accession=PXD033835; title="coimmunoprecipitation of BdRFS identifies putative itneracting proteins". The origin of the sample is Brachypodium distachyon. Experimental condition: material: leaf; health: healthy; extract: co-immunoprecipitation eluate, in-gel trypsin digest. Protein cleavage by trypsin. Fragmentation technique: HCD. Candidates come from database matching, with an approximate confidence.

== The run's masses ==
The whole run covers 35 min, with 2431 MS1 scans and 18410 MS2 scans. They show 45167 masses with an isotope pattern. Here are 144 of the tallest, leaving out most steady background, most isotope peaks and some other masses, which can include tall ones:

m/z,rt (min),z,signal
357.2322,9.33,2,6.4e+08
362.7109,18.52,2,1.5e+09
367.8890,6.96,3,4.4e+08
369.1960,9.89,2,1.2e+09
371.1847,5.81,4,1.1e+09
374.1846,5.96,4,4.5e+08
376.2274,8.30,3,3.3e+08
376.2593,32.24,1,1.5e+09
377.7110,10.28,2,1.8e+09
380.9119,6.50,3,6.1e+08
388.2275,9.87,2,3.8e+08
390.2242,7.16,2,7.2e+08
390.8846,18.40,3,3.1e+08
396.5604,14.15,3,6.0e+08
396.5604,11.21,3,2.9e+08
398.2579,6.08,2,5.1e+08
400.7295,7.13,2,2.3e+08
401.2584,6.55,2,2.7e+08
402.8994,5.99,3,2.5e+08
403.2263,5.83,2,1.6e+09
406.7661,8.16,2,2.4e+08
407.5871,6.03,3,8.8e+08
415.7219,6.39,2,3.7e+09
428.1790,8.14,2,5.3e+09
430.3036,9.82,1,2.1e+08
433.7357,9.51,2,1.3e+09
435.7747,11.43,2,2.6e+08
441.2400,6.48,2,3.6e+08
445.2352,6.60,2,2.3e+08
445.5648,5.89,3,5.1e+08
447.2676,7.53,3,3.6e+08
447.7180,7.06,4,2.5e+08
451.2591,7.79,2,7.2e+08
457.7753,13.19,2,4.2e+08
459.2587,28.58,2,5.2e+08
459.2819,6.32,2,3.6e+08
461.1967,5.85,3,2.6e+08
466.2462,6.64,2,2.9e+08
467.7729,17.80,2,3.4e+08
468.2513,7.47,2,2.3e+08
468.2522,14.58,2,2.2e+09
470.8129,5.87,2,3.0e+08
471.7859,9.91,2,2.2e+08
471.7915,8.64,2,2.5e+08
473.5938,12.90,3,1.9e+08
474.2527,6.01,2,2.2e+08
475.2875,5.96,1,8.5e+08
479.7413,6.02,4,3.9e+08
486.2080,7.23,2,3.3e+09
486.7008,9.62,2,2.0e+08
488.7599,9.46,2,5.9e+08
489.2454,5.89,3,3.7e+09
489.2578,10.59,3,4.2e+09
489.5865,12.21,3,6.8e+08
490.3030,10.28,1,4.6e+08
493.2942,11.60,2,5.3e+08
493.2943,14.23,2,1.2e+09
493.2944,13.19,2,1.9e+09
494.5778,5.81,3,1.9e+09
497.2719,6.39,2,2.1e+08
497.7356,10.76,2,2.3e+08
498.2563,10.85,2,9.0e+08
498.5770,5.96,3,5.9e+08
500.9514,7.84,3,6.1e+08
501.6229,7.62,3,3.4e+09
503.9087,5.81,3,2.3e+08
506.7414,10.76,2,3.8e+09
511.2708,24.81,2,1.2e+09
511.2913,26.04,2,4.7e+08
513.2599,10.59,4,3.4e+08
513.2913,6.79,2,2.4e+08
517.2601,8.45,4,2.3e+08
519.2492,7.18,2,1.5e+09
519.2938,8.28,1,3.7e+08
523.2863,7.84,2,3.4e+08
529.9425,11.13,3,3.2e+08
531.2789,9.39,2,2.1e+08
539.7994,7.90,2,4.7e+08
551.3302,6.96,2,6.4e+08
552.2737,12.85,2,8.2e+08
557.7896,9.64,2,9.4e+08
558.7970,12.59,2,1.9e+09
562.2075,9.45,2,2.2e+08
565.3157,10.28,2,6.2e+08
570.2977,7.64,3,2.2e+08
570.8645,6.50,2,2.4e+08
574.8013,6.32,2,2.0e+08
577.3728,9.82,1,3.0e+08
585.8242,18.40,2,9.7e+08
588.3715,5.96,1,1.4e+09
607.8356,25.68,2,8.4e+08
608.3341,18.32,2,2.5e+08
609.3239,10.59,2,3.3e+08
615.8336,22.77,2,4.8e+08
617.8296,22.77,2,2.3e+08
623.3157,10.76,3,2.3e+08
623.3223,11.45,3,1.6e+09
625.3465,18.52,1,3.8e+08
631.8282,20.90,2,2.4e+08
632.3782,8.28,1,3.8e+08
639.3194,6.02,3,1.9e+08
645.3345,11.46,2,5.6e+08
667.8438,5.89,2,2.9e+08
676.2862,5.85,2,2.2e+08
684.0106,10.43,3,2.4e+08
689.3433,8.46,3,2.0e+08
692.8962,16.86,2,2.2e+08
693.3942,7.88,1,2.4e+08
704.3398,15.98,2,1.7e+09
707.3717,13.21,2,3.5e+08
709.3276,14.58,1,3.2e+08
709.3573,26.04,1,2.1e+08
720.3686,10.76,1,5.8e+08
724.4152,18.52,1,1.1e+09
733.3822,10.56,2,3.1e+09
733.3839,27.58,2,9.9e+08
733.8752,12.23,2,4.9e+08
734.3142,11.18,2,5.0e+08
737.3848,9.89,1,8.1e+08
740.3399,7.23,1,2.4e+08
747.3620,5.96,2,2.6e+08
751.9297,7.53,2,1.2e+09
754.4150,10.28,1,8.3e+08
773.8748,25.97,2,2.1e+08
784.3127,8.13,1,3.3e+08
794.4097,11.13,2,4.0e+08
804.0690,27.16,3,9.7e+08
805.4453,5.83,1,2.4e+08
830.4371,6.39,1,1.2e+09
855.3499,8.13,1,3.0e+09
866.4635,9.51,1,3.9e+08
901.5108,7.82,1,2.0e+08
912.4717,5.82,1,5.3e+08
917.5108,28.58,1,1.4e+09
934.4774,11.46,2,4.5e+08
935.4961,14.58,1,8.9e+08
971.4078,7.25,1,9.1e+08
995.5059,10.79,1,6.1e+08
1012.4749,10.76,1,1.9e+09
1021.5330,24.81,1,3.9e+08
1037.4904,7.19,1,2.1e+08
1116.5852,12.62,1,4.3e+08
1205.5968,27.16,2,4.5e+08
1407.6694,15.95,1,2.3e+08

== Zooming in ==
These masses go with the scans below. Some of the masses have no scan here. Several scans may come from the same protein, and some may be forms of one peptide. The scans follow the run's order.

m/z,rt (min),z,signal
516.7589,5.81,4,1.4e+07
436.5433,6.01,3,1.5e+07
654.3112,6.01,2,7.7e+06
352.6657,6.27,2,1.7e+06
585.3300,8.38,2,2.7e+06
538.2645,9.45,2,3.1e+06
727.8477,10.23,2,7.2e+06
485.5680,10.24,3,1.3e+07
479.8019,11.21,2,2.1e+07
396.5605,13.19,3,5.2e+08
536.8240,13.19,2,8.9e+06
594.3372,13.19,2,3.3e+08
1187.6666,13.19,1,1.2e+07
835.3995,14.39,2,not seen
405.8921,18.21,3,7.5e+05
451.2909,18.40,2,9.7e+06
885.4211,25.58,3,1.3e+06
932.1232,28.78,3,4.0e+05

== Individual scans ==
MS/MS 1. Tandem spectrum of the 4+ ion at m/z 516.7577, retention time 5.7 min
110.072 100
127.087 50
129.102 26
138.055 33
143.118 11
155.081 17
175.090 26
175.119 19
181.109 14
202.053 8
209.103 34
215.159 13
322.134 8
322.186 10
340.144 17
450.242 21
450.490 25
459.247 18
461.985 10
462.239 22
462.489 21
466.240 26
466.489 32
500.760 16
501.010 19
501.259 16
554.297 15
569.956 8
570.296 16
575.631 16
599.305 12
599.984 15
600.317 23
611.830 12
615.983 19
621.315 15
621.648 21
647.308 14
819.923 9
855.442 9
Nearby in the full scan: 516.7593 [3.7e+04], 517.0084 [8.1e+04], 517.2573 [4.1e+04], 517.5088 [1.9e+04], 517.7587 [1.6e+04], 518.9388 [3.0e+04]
ID: AM[Oxidation]HAVIDRQKNHGMHFR (0.75) / AMHAVIDRQKNHGM[Oxidation]HFR (0.15)
Localization is not certain.
Protein: Ribulose bisphosphate carboxylase large chain (rbcL, B3TN59)
Marked peaks (top candidate):
  110.07 immonium H
  462.24 y15++++
  462.49 y15++++ 13C
  615.98 y15+++
  175.12 y1+
  501.01 precursor-CH4SO++++ 13C
  459.25 y3+
  155.08 b2-CH4SO+
  500.76 precursor-CH4SO++++
  501.26 precursor-CH4SO++++ 13C2
  570.30 y14+++
  621.32 b6-H2O+
  647.31 y5+
  322.19 y2+

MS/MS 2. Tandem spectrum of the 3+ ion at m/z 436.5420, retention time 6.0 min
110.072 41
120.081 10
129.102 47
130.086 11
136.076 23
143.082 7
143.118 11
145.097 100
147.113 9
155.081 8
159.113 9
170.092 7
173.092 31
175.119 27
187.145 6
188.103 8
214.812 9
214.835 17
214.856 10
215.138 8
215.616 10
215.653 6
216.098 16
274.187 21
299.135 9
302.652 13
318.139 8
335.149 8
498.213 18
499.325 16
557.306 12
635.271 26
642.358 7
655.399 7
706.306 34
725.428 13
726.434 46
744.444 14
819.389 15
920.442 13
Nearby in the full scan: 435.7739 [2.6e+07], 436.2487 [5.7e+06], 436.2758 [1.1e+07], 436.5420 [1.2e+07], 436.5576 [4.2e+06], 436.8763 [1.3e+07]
ID: TANTTLAHYC[Carbamidomethyl]R (0.99)
Protein: Ribulose bisphosphate carboxylase large chain (rbcL, B3TN59)
Marked peaks:
  145.10 a2+
  110.07 immonium H
  706.31 y5+
  173.09 b2+
  175.12 y1+
  635.27 y4+
  136.08 immonium Y
  498.21 y3+
  216.10 NT internal
  819.39 y6+
  920.44 y7+
  335.15 y2+
  188.10 NT-CO internal
  215.14 TL internal
  155.08 b2-H2O+
  318.14 y4++
  187.15 TL-CO internal

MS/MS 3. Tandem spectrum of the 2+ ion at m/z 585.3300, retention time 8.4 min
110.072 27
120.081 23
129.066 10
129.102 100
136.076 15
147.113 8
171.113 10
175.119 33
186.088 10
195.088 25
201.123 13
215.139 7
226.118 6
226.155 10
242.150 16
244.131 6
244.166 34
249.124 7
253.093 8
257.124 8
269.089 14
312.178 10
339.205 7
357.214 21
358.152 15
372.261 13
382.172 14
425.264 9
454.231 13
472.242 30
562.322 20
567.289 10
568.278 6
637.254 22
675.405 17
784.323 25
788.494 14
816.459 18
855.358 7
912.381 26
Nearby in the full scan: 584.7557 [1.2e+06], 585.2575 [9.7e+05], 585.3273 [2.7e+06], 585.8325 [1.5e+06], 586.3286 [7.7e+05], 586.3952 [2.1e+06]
ID: D[Dehydrated]NGLLLHIHR (0.85) / other (0.15)
Protein: Ribulose bisphosphate carboxylase large chain (rbcL, B3TN59)
Marked peaks:
  175.12 y1+
  110.07 immonium H
  562.32 y4+
  675.41 y5+
  788.49 y6+
  382.17 b4+
  269.09 b3+
  312.18 y2+
  425.26 y3+

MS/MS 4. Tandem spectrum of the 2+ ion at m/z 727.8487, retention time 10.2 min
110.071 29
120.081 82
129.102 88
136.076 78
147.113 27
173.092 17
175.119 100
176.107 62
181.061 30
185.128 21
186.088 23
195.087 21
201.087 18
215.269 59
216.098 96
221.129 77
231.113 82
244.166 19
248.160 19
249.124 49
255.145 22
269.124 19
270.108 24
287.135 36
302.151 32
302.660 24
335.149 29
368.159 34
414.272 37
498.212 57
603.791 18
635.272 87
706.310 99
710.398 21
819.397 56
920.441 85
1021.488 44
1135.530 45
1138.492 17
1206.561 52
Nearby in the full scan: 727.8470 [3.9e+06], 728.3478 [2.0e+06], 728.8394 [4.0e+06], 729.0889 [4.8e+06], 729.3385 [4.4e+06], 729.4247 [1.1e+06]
Against scan 2, the neutral mass is about 147.08 Da heavier. The peaks in common include that scan's y1+, y2+, y3+, y4+, y5+, y6+ and y7+.
ID: FTANTTLAHYC[Carbamidomethyl]R (0.99)
Protein: Ribulose bisphosphate carboxylase large chain (rbcL, B3TN59)
Marked peaks:
  175.12 y1+
  706.31 y5+
  216.10 NT internal
  635.27 y4+
  920.44 y7+
  231.11 b2-H2O+
  120.08 immonium F
  136.08 immonium Y
  221.13 a2+
  498.21 y3+
  819.40 y6+
  1206.56 y10+
  249.12 b2+
  1135.53 y9+
  1021.49 y8+
  287.14 TAN internal
  302.15 b3-H2O+
  110.07 immonium H
  335.15 y2+
  186.09 AN internal
  185.13 LA internal
  269.12 TAN-H2O internal
  603.79 y10++
  173.09 TA internal

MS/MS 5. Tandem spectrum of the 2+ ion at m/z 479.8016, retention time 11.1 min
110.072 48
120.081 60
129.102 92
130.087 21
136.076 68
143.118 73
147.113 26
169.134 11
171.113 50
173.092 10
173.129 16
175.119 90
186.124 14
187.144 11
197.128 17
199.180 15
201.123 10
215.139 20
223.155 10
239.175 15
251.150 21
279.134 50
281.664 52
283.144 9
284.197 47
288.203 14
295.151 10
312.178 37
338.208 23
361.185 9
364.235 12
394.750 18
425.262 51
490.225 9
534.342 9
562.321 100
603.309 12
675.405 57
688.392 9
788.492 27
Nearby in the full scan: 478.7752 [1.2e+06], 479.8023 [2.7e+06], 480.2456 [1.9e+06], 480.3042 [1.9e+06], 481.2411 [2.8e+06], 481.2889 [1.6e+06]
Relative to scan 3, this peptide measures about 211.06 Da lighter. Shared peaks include that scan's y1+, y2+, y3+, y4+, y5+ and y6+. Shifted by that mass: that scan's b4+ to 171.11 (b2+ here).
ID: GLLLHIHR (0.99)
Protein: Ribulose bisphosphate carboxylase large chain (rbcL, B3TN59)
Marked peaks:
  562.32 y4+
  175.12 y1+
  143.12 a2+
  675.41 y5+
  281.66 y4++
  425.26 y3+
  171.11 b2+
  110.07 immonium H
  284.20 b3+
  312.18 y2+
  788.49 y6+
  338.21 y5++
  251.15 LH internal
  394.75 y6++
  364.24 LLH internal
  295.15 y2-NH3+
  223.16 LH-CO internal
  534.34 b5+

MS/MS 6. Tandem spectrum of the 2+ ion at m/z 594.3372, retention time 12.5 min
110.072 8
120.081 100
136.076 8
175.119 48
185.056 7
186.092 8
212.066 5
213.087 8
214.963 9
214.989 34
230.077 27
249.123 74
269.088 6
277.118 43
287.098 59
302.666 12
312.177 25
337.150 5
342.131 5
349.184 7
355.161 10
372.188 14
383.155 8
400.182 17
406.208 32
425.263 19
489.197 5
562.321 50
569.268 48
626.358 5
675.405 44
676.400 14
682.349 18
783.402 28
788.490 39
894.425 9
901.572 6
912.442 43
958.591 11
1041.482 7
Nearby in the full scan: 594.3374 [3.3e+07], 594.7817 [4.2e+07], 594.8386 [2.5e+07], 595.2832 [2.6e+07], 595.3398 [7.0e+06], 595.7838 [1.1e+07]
Relative to scan 3, the neutral mass is about 18.01 Da heavier. Shared peaks include scan 3's y1+, y2+, y3+, y4+, y5+ and y6+. Shifted by that mass: that scan's b3+ to 287.10, b4+ to 400.18.
ID: DNGLLLHIHR (0.99)
Protein: Ribulose bisphosphate carboxylase large chain (rbcL, B3TN59)
Marked peaks:
  287.10 b3+
  562.32 y4+
  175.12 y1+
  675.41 y5+
  788.49 y6+
  230.08 b2+
  312.18 y2+
  425.26 y3+
  400.18 b4+
  372.19 a4+
  958.59 y8+
  110.07 immonium H
  383.16 b4-NH3+
  269.09 b3-H2O+
  901.57 y7+
  212.07 b2-H2O+
Probably mixed in: FEETLYGSSR, charge 2, m/z 594.78; its peaks: b2+ 277.12, y3+ 349.18, y5+ 569.27, y6+ 682.35, y7+ 783.40, y8+ 912.44, y9+ 1041.48

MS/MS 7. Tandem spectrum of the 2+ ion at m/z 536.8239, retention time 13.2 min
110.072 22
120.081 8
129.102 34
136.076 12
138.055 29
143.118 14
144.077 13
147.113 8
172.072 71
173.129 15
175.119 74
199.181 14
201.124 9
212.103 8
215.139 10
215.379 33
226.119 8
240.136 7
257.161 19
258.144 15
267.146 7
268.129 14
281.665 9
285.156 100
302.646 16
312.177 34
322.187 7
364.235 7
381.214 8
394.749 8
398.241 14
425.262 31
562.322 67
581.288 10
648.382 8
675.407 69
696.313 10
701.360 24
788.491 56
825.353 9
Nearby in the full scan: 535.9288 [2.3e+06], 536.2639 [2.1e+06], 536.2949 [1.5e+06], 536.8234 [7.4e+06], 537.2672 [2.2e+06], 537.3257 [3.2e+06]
Relative to scan 5, this peptide measures about 114.04 Da heavier. Shared peaks include that scan's y1+, y2+, y3+, y4+, y4++, y5+, y6+ and y6++. Moved by the same mass: scan 5's b2+ to 285.16 (b3+ here), b3+ to 398.24 (b4+ here), b5+ to 648.38 (b6+ here).
ID: NGLLLHIHR (0.99)
Protein: Ribulose bisphosphate carboxylase large chain (rbcL, B3TN59)
Marked peaks:
  285.16 b3+
  175.12 y1+
  172.07 b2+
  675.41 y5+
  562.32 y4+
  788.49 y6+
  312.18 y2+
  425.26 y3+
  110.07 immonium H
  257.16 a3+
  268.13 b3-NH3+
  398.24 b4+
  144.08 a2+
  281.67 y4++
  381.21 b4-NH3+
  394.75 y6++
  648.38 b6+
  267.15 b3-H2O+
  364.24 LLH internal

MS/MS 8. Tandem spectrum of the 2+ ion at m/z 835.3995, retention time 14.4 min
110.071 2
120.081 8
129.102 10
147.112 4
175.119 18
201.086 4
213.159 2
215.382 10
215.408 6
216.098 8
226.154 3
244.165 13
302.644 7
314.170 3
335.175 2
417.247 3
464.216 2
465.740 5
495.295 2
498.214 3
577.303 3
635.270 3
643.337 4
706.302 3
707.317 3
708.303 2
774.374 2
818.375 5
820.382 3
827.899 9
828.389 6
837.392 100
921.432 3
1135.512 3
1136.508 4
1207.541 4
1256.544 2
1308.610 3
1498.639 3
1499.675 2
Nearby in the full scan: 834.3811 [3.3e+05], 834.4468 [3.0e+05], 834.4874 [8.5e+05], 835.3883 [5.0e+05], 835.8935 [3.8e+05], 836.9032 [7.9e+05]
Against scan 4, the neutral mass is about 215.10 Da heavier. Shared peaks include scan 4's y1+, y3+, y4+, y5+ and y9+. Shifted by that mass: scan 4's b2+ to 464.22 (b5+ here).
ID: TGGFTANTTLAHYC[Carbamidomethyl]R (0.90)
Protein: Ribulose bisphosphate carboxylase large chain (rbcL, B3TN59)
Marked peaks:
  175.12 y1+
  120.08 immonium F
  216.10 b3+
  1136.51 y9+ 13C
  635.27 y4+
  498.21 y3+
  706.30 y5+
  1135.51 y9+
  110.07 immonium H
  464.22 b5+

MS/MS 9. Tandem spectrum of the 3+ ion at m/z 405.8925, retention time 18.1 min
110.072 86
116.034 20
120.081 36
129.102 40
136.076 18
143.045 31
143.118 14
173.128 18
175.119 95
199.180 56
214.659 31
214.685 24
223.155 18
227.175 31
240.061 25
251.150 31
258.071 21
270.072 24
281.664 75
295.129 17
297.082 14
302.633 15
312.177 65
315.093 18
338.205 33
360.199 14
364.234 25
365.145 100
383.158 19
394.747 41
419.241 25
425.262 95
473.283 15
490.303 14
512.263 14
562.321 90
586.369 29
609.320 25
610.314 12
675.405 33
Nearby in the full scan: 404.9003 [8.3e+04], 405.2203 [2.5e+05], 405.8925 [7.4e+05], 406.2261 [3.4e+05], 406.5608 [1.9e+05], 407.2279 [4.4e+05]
Against scan 6, the neutral mass is about 28.00 Da heavier. The peaks in common include scan 6's y1+, y2+, y3+, y4+ and y5+. Shifted by that mass: that scan's b2+ to 258.07, b3+ to 315.09.
ID: [Formyl]-DNGLLLHIHR (0.85) / other (0.15)
Protein: Ribulose bisphosphate carboxylase large chain (rbcL, B3TN59)
Marked peaks:
  425.26 y3+
  175.12 y1+
  562.32 y4+
  110.07 immonium H
  281.66 y4++
  312.18 y2+
  199.18 LL-CO internal
  394.75 y6++
  338.21 y5++
  675.41 y5+
  227.18 LL internal
  251.15 LH internal
  364.23 LLH internal
  240.06 b2-H2O+
  258.07 b2+
  116.03 a1+
  315.09 b3+
  223.16 LH-CO internal
  297.08 b3-H2O+

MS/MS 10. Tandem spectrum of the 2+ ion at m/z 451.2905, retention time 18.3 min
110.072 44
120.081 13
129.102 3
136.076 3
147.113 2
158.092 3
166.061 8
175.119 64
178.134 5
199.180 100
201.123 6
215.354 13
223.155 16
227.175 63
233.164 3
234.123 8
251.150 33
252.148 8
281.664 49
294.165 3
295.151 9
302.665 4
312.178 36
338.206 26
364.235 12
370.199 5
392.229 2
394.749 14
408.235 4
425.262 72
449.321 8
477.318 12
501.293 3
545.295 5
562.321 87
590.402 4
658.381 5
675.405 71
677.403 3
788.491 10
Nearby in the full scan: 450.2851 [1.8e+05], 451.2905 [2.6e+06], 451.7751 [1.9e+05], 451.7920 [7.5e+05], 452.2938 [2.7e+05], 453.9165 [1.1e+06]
Relative to scan 5, the neutral mass is about 57.02 Da lighter. The peaks in common include that scan's y2+, y3+, y4+, y4++, y5+, y5++, y6+ and y6++. Moved by the same mass: that scan's b3+ to 227.18 (b2+ here), b5+ to 477.32 (b4+ here).
ID: LLLHIHR (0.99)
Protein: Ribulose bisphosphate carboxylase large chain (rbcL, B3TN59)
Marked peaks:
  199.18 a2+
  562.32 y4+
  425.26 y3+
  675.41 y5+
  175.12 y1+
  227.18 b2+
  281.66 y4++
  110.07 immonium H
  312.18 y2+
  251.15 LH internal
  338.21 y5++
  223.16 LH-CO internal
  394.75 y6++
  364.24 b6++
  477.32 b4+
  788.49 y6+
  295.15 y2-NH3+
  449.32 a4+
  545.30 y4-NH3+
  658.38 y5-NH3+
  590.40 b5+
  408.24 y3-NH3+
  158.09 y1-NH3+
  294.17 y2-H2O+
  501.29 LHIH internal

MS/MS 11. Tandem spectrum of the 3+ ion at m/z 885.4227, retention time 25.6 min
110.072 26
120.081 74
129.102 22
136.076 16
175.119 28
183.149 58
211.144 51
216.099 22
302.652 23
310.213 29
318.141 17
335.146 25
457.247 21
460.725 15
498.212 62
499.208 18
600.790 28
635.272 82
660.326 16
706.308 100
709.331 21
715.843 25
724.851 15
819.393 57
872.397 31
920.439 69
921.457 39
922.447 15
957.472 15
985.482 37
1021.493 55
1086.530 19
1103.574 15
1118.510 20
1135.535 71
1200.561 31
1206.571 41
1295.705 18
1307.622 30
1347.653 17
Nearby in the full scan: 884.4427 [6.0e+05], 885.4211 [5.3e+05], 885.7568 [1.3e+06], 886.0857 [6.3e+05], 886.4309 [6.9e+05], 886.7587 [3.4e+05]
Against scan 8, the neutral mass is about 984.46 Da heavier. The peaks in common include scan 8's y1+, y3+, y4+, y5+ and y9+. Moved by the same mass: that scan's b3+ to 1200.56 (b11+ here).
ID: PIVM[Oxidation]HDYLTGGFTANTTLAHYC[Carbamidomethyl]R (0.99)
Protein: Ribulose bisphosphate carboxylase large chain (rbcL, B3TN59)
Marked peaks:
  706.31 y5+
  635.27 y4+
  120.08 immonium F
  1135.54 y9+
  920.44 y7+
  498.21 y3+
  183.15 a2+
  819.39 y6+
  1021.49 y8+
  211.14 b2+
  1206.57 y10+
  985.48 b8+
  1200.56 b11+
  872.40 b7+
  1307.62 y11+
  310.21 b3+
  600.79 b11++
  175.12 y1+
  110.07 immonium H
  335.15 y2+
  715.84 b13-H2O++
  216.10 NT internal
  457.25 b4+
  709.33 b6+
  1118.51 y9-NH3+
  1086.53 b9+
  318.14 y4++
  1347.65 b12+
  136.08 immonium Y
  460.73 y7++
  724.85 b13++

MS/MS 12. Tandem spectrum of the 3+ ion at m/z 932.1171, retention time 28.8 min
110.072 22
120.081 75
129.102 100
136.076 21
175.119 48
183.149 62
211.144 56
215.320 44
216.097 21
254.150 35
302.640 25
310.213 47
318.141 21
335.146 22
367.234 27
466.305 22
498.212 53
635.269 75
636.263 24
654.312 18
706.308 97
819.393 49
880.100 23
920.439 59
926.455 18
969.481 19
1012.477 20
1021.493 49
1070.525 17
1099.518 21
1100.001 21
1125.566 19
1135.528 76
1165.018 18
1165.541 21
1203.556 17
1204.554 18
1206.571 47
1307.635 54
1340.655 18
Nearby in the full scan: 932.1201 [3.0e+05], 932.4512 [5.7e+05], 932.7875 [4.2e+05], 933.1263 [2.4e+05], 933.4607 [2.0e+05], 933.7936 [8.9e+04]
Compared with scan 8, this peptide measures about 1124.55 Da heavier. Shared peaks include that scan's y1+, y3+, y4+, y5+ and y9+. Moved by the same mass: scan 8's b3+ to 1340.66 (b13+ here).
ID: GVPIVMHDYLTGGFTANTTLAHYC[Carbamidomethyl]R (0.99)
Protein: Ribulose bisphosphate carboxylase large chain (rbcL, B3TN59)
Marked peaks:
  129.10 a2+
  706.31 y5+
  1135.53 y9+
  635.27 y4+
  120.08 immonium F
  183.15 PI-CO internal
  920.44 y7+
  211.14 PI internal
  1307.64 y11+
  498.21 y3+
  1021.49 y8+
  819.39 y6+
  175.12 y1+
  310.21 VPI internal
  1206.57 y10+
  254.15 b3+
  367.23 b4+
  335.15 y2+
  466.31 b5+
  110.07 immonium H
  216.10 NT internal
  1099.52 y19++
  136.08 immonium Y
  318.14 y4++
  1012.48 b9+
  1125.57 b10+
  1340.66 b13+
  926.46 precursor-NH3+++
  654.31 y11++
  1165.02 y20++

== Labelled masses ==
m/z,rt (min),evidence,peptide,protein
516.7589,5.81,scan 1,AM[Oxidation]HAVIDRQKNHGMHFR (site uncertain),rbcL
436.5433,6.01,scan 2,TANTTLAHYC[Carbamidomethyl]R,rbcL
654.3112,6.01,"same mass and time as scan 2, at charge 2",TANTTLAHYC[Carbamidomethyl]R,rbcL
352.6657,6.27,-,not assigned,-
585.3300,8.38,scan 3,D[Dehydrated]NGLLLHIHR,rbcL
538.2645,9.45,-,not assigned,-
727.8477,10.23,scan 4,FTANTTLAHYC[Carbamidomethyl]R,rbcL
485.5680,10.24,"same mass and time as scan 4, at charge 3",FTANTTLAHYC[Carbamidomethyl]R,rbcL
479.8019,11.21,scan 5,GLLLHIHR,rbcL
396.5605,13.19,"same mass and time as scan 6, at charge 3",DNGLLLHIHR,rbcL
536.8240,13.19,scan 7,NGLLLHIHR,rbcL
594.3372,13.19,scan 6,DNGLLLHIHR,rbcL
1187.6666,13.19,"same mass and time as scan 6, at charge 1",DNGLLLHIHR,rbcL
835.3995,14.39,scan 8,TGGFTANTTLAHYC[Carbamidomethyl]R,rbcL
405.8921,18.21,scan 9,[Formyl]-DNGLLLHIHR,rbcL
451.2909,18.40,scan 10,LLLHIHR,rbcL
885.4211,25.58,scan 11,PIVM[Oxidation]HDYLTGGFTANTTLAHYC[Carbamidomethyl]R,rbcL
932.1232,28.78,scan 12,GVPIVMHDYLTGGFTANTTLAHYC[Carbamidomethyl]R,rbcL

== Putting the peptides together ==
- Scans 1, 2, 3, 4, 5, 6, 7, 8, 9, 10, 11 and 12: 10 peptides of Ribulose bisphosphate carboxylase large chain (rbcL, B3TN59). These scans cover residues 261-312 of its 476 residues.